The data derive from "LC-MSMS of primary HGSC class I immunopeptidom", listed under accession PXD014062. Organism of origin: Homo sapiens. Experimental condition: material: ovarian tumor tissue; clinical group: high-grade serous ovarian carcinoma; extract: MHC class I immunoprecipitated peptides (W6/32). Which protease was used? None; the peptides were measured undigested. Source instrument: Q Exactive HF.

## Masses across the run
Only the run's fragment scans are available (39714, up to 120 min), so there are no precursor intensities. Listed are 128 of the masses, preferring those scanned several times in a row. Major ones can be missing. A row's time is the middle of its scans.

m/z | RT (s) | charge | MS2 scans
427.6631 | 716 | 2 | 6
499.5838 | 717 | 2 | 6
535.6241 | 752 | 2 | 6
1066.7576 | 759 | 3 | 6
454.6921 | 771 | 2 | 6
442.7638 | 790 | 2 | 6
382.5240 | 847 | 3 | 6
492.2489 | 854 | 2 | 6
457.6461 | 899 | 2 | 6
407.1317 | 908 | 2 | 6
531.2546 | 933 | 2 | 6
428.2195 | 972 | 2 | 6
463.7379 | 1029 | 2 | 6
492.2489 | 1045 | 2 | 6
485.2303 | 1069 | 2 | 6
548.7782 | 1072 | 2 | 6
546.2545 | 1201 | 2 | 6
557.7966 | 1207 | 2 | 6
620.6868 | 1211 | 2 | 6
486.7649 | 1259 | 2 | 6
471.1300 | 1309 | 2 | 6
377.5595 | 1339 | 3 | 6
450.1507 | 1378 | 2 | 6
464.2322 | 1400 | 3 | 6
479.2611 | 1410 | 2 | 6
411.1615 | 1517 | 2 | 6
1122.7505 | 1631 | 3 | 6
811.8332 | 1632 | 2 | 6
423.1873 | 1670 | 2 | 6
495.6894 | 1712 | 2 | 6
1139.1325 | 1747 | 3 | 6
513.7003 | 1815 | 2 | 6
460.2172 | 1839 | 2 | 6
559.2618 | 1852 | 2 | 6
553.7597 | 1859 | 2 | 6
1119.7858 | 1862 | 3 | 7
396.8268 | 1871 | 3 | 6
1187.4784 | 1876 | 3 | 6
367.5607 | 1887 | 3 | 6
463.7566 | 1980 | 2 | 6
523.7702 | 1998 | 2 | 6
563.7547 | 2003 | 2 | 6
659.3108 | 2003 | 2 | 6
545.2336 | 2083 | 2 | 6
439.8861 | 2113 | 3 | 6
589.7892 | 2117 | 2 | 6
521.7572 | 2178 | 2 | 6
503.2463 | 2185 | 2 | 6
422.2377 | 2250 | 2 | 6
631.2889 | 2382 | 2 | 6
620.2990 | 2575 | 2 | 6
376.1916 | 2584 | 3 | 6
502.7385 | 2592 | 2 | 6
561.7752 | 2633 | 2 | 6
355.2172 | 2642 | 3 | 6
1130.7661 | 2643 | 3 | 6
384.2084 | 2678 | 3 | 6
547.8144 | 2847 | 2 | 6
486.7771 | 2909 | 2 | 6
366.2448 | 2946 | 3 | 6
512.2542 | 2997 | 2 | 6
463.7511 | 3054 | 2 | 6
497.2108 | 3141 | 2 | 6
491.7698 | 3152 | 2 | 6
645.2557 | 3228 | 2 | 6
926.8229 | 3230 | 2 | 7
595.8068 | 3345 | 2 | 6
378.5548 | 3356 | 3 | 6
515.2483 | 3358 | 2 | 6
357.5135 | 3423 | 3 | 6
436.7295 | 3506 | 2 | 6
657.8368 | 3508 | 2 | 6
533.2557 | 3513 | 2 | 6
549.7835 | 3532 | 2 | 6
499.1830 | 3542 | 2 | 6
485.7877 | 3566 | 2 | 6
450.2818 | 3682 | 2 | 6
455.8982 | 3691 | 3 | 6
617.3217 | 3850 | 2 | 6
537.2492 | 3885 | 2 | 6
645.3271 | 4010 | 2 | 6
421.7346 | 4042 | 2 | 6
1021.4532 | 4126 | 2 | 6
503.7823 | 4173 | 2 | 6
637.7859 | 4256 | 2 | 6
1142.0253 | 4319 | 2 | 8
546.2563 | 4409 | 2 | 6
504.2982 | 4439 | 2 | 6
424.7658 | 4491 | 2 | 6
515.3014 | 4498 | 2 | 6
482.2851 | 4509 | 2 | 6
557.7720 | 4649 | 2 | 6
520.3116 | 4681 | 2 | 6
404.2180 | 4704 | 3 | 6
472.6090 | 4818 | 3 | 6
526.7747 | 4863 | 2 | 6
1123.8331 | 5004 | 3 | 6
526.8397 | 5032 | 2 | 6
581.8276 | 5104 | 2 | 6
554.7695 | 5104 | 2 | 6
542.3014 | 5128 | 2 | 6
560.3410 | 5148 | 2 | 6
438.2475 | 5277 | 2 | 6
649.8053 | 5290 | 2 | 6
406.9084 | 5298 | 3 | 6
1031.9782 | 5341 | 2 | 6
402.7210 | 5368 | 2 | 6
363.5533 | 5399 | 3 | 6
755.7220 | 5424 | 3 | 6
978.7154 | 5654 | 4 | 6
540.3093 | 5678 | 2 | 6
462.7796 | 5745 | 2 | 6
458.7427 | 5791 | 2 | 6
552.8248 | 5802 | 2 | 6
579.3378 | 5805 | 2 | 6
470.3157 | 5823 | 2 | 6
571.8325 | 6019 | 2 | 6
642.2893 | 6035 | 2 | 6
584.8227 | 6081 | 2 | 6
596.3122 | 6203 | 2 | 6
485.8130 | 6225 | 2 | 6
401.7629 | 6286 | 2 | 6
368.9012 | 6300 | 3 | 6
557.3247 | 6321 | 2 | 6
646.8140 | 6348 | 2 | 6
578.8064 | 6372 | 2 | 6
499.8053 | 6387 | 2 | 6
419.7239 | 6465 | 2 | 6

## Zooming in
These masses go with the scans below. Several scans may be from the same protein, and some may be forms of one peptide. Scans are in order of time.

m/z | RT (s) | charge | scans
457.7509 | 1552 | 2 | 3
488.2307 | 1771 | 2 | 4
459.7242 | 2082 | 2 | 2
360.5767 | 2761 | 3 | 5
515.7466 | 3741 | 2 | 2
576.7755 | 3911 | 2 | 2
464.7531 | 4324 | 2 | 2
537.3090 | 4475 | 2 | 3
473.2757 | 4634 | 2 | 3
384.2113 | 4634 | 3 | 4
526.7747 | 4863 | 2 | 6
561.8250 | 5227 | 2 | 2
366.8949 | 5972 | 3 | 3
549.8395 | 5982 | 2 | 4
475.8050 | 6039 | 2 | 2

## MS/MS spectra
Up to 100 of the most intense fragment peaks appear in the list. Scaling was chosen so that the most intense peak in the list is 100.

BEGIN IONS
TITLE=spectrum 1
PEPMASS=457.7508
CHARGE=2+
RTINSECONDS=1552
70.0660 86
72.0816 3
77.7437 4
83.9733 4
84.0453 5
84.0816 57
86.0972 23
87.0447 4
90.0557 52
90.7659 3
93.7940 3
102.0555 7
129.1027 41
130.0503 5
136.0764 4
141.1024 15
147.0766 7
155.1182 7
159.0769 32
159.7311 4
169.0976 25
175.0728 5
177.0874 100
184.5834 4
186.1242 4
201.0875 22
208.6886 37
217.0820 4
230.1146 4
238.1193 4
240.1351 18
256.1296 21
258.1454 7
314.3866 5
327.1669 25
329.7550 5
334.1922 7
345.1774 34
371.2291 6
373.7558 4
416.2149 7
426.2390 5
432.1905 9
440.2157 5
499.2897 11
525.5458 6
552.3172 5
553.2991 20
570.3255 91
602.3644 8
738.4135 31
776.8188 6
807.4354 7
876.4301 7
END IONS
Candidate sequences:
* KEIQAPASA - 99%
What each peak is:
- 177.0874: y2
- 570.3255: b5
- 70.0660: imm. P
- 84.0816: imm. K-NH3
- 90.0557: y1
- 345.1774: y4
- 159.0769: y2-H2O
- 738.4135: b7
- 327.1669: y4-H2O
- 169.0976: int. AP
- 86.0972: imm. L/I
- 256.1296: int. PAS
- 553.2991: b5-NH3
- 240.1351: b2-H2O
- 141.1024: int. AP-CO
- 499.2897: b4
- 102.0555: imm. E
- 807.4354: b8-H2O
- 416.2149: y5
- 258.1454: b2
- 334.1922: b6++
- 371.2291: b3
- 552.3172: b5-H2O
- 84.0453: imm. E-H2O
- 238.1193: int. PAS-H2O
- 230.1146: y3-H2O

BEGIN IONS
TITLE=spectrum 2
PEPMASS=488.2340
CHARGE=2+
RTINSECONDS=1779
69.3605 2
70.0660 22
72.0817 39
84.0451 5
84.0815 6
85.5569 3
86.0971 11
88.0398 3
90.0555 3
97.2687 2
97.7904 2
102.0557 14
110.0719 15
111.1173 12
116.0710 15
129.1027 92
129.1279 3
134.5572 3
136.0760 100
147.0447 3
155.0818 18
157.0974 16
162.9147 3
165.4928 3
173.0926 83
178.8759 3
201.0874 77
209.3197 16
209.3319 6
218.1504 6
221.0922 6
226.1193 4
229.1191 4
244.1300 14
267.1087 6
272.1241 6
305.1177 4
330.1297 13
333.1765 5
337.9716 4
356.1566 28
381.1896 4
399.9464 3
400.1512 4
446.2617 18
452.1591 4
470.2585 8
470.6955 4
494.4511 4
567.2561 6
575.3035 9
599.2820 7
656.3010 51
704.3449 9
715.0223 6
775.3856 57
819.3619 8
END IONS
Candidate sequences:
* AEAEELDKA - 99%
What each peak is:
- 173.0926: a2
- 201.0874: b2
- 775.3856: y7
- 446.2617: y4
- 102.0557: imm. E
- 244.1300: a3
- 330.1297: int. EAE
- 86.0971: imm. L/I
- 575.3035: y5
- 704.3449: y6
- 84.0815: imm. K-NH3
- 272.1241: b3
- 218.1504: y2
- 333.1765: y3
- 84.0451: imm. E-H2O
- 88.0398: imm. D
- 90.0555: y1

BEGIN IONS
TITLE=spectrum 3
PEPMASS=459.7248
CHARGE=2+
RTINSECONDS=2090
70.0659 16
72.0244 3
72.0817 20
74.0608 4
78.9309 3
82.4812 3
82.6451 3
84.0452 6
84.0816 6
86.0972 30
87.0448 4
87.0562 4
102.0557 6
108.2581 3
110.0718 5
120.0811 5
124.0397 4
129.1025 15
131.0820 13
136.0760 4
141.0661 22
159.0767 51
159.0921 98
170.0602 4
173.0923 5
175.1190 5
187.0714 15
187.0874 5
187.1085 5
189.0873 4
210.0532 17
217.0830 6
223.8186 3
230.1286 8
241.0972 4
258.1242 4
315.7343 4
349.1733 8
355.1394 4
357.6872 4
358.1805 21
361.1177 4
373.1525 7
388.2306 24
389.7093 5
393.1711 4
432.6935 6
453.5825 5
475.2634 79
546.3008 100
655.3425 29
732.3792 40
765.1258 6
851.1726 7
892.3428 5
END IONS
Candidate sequences:
* GEWASGGVR - 99%
What each peak is:
- 546.3008: y6
- 159.0921: imm. W
- 475.2634: y5
- 159.0767: a2
- 732.3792: y7
- 388.2306: y4
- 358.1805: y7-NH3++
- 72.0817: imm. V
- 187.0714: b2
- 230.1286: int. WA-CO
- 373.1525: b3
- 84.0452: imm. E-H2O
- 102.0557: imm. E
- 175.1190: y1
- 357.6872: y7-H2O++
- 258.1242: int. WA
- 355.1394: b3-H2O

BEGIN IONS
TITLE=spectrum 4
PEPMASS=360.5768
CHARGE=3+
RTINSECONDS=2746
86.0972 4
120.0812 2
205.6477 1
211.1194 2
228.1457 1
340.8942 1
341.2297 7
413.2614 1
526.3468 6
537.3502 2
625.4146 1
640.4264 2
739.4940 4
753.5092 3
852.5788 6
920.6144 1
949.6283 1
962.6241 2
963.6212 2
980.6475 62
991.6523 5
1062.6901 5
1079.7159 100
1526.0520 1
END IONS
Candidate sequences:
* ARIPVIRRV - 99%
What each peak is:
- 1079.7159: prec
- 341.2297: b3
- 852.5788: y7
- 526.3468: y4-NH3
- 991.6523: y8-NH3
- 739.4940: y6
- 86.0972: imm. L/I
- 211.1194: b2-NH3
- 537.3502: b5
- 413.2614: y3-NH3
- 625.4146: y5-NH3
- 228.1457: b2

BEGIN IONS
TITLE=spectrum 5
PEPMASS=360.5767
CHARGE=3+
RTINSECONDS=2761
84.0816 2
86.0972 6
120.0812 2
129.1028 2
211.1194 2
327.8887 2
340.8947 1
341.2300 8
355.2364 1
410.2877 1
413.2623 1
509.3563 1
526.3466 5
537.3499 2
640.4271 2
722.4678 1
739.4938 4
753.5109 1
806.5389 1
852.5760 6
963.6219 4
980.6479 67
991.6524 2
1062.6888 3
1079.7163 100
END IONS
Same precursor as scan 4 and at about the same time. The peaks in common include scan 4's b3, b5, y6 and y7.
Candidate sequences:
* ARIPVIRRV - 99%
What each peak is:
- 1079.7163: prec
- 341.2300: b3
- 86.0972: imm. L/I
- 852.5760: y7
- 526.3466: y4-NH3
- 739.4938: y6
- 991.6524: y8-NH3
- 211.1194: b2-NH3
- 537.3499: b5
- 722.4678: y6-NH3
- 413.2623: y3-NH3
- 806.5389: b7
- 509.3563: a5

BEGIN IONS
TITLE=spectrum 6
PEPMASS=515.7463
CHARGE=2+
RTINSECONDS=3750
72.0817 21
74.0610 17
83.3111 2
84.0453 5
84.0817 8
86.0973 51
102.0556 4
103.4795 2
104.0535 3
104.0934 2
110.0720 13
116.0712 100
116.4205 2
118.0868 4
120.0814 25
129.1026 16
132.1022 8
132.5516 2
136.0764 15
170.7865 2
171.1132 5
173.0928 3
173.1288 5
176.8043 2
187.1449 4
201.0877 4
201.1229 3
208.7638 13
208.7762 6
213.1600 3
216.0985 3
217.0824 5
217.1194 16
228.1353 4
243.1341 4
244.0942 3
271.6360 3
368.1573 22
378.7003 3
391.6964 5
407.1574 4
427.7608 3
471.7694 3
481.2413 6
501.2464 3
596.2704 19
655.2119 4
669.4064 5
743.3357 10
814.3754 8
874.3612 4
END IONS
Candidate sequences:
* TEHIDFATP - 99%
What each peak is:
- 116.0712: y1
- 86.0973: imm. L/I
- 120.0814: imm. F
- 368.1573: b3
- 596.2704: b5
- 74.0610: a1
- 217.1194: y2
- 110.0720: imm. H
- 743.3357: b6
- 814.3754: b7
- 481.2413: b4
- 391.6964: y7-H2O++
- 84.0453: imm. E-H2O
- 102.0556: imm. E
- 173.0928: int. AT

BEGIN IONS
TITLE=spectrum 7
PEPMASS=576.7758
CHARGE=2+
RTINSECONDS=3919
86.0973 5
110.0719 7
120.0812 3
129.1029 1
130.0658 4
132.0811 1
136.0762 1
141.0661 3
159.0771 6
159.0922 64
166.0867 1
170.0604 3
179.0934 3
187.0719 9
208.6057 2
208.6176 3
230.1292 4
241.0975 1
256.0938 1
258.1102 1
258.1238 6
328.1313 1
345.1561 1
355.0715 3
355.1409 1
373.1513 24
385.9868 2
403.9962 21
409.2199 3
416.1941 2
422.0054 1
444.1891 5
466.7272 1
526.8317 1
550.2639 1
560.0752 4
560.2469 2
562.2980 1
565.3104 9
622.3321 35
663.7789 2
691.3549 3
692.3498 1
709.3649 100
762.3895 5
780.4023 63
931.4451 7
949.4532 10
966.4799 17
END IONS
Against scan 3, this peptide measures about 234.10 Da heavier. The peaks in common include scan 3's b2 and b3. Shifted by that mass: that scan's y1 to 409.2199 (y3 here), y4 to 622.3321 (y6 here), y5 to 709.3649 (y7 here), y6 to 780.4023 (y8 here), y7 to 966.4799 (y9 here).
Candidate sequences:
* GEWASGGVRSF - 99%
What each peak is:
- 709.3649: y7
- 159.0922: imm. W
- 780.4023: y8
- 622.3321: y6
- 373.1513: b3
- 966.4799: y9
- 949.4532: y9-NH3
- 187.0719: b2
- 565.3104: y5
- 258.1238: int. WA
- 159.0771: a2
- 444.1891: b4
- 762.3895: y8-H2O
- 230.1292: int. WA-CO
- 409.2199: y3
- 120.0812: imm. F
- 691.3549: y7-H2O
- 416.1941: a4
- 345.1561: a3
- 166.0867: y1
- 355.1409: b3-H2O

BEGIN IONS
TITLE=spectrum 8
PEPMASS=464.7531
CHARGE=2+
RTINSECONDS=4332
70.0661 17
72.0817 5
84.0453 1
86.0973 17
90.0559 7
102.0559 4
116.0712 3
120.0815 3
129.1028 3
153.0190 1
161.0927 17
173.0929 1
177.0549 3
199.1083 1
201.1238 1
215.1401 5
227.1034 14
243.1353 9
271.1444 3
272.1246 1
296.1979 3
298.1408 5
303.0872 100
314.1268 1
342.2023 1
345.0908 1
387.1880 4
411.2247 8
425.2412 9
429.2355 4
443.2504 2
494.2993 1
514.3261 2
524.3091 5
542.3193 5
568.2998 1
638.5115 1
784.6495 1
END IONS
Candidate sequences:
* IEVSLPEAA - 99%
What each peak is:
- 161.0927: y2
- 86.0973: imm. L/I
- 70.0661: imm. P
- 243.1353: b2
- 411.2247: b4-H2O
- 90.0559: y1
- 542.3193: b5
- 72.0817: imm. V
- 524.3091: b5-H2O
- 298.1408: int. PEA
- 215.1401: a2
- 387.1880: y4
- 102.0559: imm. E
- 429.2355: b4
- 514.3261: a5
- 342.2023: b3
- 84.0453: imm. E-H2O
- 272.1246: y3-H2O

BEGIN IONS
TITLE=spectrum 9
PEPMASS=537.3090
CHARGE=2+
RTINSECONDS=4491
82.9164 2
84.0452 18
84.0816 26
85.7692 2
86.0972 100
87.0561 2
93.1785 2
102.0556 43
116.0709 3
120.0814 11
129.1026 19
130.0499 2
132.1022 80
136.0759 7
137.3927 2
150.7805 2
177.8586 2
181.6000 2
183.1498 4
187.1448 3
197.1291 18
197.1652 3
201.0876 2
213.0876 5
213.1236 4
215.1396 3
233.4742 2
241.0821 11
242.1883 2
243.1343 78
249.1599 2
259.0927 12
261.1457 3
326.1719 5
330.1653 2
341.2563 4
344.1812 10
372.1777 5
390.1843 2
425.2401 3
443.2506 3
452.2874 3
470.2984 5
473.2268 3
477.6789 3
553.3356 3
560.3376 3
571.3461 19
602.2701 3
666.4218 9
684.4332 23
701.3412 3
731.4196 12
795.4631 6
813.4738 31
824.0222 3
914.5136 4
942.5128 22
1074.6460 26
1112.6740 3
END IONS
Candidate sequences:
* KIVETIEEL - 99%
What each peak is:
- 86.0972: imm. L/I
- 132.1022: y1
- 243.1343: y2-H2O
- 102.0556: imm. E
- 813.4738: b7
- 84.0816: imm. K-NH3
- 684.4332: b6
- 942.5128: b8
- 571.3461: b5
- 197.1291: int. TI-H2O
- 84.0452: imm. E-H2O
- 259.0927: int. EE
- 241.0821: int. EE-H2O
- 344.1812: int. ETI
- 666.4218: b6-H2O
- 795.4631: b7-H2O
- 470.2984: b4
- 326.1719: int. ETI-H2O
- 372.1777: y3-H2O
- 341.2563: b3
- 215.1396: int. TI
- 553.3356: b5-H2O
- 443.2506: int. IVET
- 187.1448: int. TI-CO
- 452.2874: b4-H2O
- 261.1457: y2
- 473.2268: int. ETIE
- 330.1653: int. VET
- 390.1843: y3
- 242.1883: b2

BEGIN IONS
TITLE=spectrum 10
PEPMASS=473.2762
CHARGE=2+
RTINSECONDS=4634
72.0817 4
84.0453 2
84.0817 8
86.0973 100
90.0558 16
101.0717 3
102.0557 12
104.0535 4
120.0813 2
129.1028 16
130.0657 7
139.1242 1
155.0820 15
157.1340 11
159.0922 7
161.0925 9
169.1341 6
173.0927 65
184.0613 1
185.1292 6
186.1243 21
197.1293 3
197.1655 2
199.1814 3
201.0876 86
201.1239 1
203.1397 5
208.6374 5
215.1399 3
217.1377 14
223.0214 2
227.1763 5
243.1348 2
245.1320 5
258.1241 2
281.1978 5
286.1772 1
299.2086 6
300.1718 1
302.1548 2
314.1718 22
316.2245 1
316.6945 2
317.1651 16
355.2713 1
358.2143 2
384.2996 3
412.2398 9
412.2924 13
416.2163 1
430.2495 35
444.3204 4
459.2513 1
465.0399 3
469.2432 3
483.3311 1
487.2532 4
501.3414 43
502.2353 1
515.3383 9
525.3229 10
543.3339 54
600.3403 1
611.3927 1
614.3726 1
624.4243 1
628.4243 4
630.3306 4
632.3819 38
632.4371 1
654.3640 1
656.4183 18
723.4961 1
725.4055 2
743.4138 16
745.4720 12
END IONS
Candidate sequences:
* DIICGKLLA - 99%
What each peak is:
- 86.0973: imm. L/I
- 501.3414: y5
- 743.4138: b7
- 90.0558: y1
- 412.2924: int. GKLL
- 84.0817: imm. K-NH3
- 299.2086: int. GKL
- 185.1292: y2-H2O
- 203.1397: y2
- 630.3306: b6
- 444.3204: y4
- 725.4055: b7-H2O
- 316.2245: y3
- 502.2353: b5
- 201.1239: a2
- 355.2713: int. KLL

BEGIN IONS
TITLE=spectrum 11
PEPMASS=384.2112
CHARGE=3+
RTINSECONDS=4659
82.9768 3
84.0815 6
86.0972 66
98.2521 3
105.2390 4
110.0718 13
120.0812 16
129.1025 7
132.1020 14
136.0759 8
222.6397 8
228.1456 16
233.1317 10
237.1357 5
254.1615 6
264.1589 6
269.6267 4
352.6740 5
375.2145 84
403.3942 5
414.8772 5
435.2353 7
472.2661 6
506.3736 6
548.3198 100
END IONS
Candidate sequences:
* ARFPMPRYI - 99%
What each peak is:
- 548.3198: y4
- 375.2145: b3
- 86.0972: imm. L/I
- 120.0812: imm. F
- 228.1456: b2
- 132.1020: y1
- 136.0759: imm. Y
- 254.1615: int. PR
- 472.2661: b4

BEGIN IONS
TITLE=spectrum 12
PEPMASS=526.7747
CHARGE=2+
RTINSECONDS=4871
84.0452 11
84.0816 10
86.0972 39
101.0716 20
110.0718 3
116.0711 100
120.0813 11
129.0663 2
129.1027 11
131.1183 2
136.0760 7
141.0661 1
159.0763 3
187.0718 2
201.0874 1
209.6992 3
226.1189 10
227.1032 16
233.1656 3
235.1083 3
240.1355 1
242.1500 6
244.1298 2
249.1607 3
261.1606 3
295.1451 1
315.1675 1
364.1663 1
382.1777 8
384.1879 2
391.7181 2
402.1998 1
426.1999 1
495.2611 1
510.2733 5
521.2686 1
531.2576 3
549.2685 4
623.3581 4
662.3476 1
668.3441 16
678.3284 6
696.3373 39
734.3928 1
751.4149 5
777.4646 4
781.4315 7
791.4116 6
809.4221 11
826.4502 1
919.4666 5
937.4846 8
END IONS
Candidate sequences:
* GEKSFFLQP - 99%
What each peak is:
- 116.0711: y1
- 696.3373: b6
- 86.0972: imm. L/I
- 101.0716: imm. Q
- 227.1032: y2-NH3
- 668.3441: a6
- 809.4221: b7
- 120.0813: imm. F
- 84.0452: imm. E-H2O
- 84.0816: imm. K-NH3
- 226.1189: y2-H2O
- 937.4846: b8
- 382.1777: int. SFF
- 781.4315: a7
- 791.4116: b7-H2O
- 242.1500: int. LQ
- 678.3284: b6-H2O
- 510.2733: int. KSFF
- 919.4666: b8-H2O
- 549.2685: b5
- 159.0763: a2
- 233.1656: int. FL-CO
- 261.1606: int. FL
- 235.1083: int. SF
- 531.2576: b5-H2O
- 187.0718: b2
- 244.1298: y2
- 384.1879: b4-H2O
- 402.1998: b4
- 364.1663: int. SFF-H2O
- 315.1675: b3
- 495.2611: int. SFFL
- 295.1451: int. FF

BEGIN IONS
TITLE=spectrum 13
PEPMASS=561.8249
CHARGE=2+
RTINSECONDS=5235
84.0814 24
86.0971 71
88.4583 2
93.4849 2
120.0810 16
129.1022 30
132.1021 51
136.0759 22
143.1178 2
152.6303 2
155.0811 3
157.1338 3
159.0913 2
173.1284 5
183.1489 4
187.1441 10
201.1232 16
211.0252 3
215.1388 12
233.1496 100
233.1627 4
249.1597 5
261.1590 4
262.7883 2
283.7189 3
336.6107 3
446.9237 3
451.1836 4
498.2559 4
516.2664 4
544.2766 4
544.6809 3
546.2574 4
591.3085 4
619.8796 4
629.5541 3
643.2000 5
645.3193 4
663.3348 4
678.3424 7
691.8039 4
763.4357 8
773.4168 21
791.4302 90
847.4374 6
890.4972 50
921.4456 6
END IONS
Candidate sequences:
* KVFTDSIVTL - 99%
What each peak is:
- 233.1496: y2
- 791.4302: b7
- 86.0971: imm. L/I
- 132.1021: y1
- 890.4972: b8
- 84.0814: imm. K-NH3
- 773.4168: b7-H2O
- 120.0810: imm. F
- 201.1232: int. SI
- 215.1388: y2-H2O
- 763.4357: a7
- 678.3424: b6
- 173.1284: int. SI-CO
- 591.3085: b5
- 451.1836: int. FTDS

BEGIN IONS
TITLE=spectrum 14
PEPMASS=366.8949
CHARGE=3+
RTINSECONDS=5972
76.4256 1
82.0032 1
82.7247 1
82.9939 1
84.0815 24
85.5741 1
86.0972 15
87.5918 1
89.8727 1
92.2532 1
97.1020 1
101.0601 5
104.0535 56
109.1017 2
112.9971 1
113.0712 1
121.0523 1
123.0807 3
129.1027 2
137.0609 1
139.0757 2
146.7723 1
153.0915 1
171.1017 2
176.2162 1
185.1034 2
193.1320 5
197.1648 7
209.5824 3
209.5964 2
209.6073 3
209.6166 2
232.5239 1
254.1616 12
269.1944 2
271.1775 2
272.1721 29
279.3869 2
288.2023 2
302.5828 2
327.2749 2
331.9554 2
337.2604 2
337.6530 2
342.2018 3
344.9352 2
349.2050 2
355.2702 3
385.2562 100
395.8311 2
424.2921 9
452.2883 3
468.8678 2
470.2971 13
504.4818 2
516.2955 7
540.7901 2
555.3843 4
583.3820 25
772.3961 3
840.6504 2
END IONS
Candidate sequences:
* KLLDLMPRL - 99%
What each peak is:
- 385.2562: y3
- 104.0535: imm. M
- 583.3820: b5
- 84.0815: imm. K-NH3
- 86.0972: imm. L/I
- 470.2971: b4
- 254.1616: int. PR
- 516.2955: y4
- 193.1320: y3++
- 555.3843: a5
- 452.2883: b4-H2O
- 355.2702: b3
- 342.2018: int. LLD
- 337.2604: b3-H2O
- 271.1775: y2-NH3
- 327.2749: a3
- 288.2023: y2
- 349.2050: b6-NH3++

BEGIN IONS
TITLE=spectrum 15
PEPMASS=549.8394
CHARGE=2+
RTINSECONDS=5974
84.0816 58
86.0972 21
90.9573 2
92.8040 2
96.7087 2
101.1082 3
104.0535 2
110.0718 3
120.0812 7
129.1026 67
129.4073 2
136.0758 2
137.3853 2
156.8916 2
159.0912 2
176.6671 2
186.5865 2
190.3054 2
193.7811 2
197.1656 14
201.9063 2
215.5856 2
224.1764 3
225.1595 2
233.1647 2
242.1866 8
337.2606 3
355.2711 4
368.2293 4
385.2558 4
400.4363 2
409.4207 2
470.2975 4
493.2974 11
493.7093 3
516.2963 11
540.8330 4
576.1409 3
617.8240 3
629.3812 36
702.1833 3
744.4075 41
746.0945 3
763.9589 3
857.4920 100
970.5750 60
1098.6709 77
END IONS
The same neutral mass as scan 14, in a different charge state and at about the same time. Recurring here: that scan's b3, b4, y3 and y4.
Candidate sequences:
* KLLDLMPRL - 99%
What each peak is:
- 857.4920: y7
- 1098.6709: prec
- 970.5750: y8
- 84.0816: imm. K-NH3
- 744.4075: y6
- 629.3812: y5
- 86.0972: imm. L/I
- 516.2963: y4
- 242.1866: b2
- 385.2558: y3
- 470.2975: b4
- 540.8330: prec-H2O++
- 355.2711: b3
- 368.2293: y3-NH3
- 337.2606: b3-H2O
- 101.1082: a1
- 224.1764: b2-H2O
- 225.1595: b2-NH3
- 104.0535: imm. M

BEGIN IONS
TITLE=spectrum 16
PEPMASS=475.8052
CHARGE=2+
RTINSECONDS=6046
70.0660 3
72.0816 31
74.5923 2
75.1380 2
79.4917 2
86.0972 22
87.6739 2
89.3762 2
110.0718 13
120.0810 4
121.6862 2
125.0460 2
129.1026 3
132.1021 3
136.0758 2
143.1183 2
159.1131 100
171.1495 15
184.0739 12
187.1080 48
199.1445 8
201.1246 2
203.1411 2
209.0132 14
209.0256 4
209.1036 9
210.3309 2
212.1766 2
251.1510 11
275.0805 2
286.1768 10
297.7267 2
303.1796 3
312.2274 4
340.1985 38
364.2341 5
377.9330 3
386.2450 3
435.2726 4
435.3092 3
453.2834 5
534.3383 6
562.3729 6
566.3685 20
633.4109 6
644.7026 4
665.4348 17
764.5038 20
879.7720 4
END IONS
Candidate sequences:
* SVVVLLHAL - 99%
What each peak is:
- 159.1131: a2
- 187.1080: b2
- 340.1985: y3
- 72.0816: imm. V
- 86.0972: imm. L/I
- 764.5038: y7
- 566.3685: y5
- 665.4348: y6
- 171.1495: int. VV-CO
- 110.0718: imm. H
- 251.1510: int. LH
- 286.1768: b3
- 209.1036: int. HA
- 199.1445: int. VV
- 364.2341: int. LLH
- 453.2834: y4
- 435.2726: y4-H2O
- 312.2274: int. VVL
- 132.1021: y1
- 203.1411: y2

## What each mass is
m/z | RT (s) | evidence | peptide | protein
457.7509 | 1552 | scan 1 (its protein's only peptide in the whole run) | KEIQAPASA | RRP9 (rests on one peptide)
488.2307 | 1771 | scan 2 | AEAEELDKA | ZMYM3
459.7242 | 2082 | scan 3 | GEWASGGVR | PRDX5
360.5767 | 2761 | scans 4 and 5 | ARIPVIRRV | ITGB4
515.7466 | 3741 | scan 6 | TEHIDFATP | TTC17
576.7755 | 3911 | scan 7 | GEWASGGVRSF | PRDX5
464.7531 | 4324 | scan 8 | IEVSLPEAA | TCAF1
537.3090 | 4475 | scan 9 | KIVETIEEL | ZMYM3
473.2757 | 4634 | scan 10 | DIICGKLLA | DNAH7
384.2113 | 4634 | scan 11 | ARFPMPRYI | SEC23B
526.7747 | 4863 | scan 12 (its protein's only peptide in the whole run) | GEKSFFLQP | MVP (rests on one peptide)
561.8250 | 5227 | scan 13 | KVFTDSIVTL | DNAH7
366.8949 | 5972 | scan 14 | KLLDLMPRL | INTS4
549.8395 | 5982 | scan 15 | KLLDLMPRL | INTS4
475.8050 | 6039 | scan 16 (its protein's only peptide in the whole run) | SVVVLLHAL | YIPF2 (rests on one peptide)

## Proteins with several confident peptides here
- Scans 2 and 9: 2 peptides of Zinc finger MYM-type protein 3 (ZMYM3, Q14202). These scans cover residues 911-919 and 940-948 of its 1370 residues.
- Scans 3 and 7: 2 peptides of Peroxiredoxin-5, mitochondrial (PRDX5, P30044). These scans cover residues 36-46 of its 214 residues.
- Scans 10 and 13: 2 peptides of Dynein axonemal heavy chain 7 (DNAH7, Q8WXX0). These scans cover residues 197-206 and 565-573 of its 4024 residues.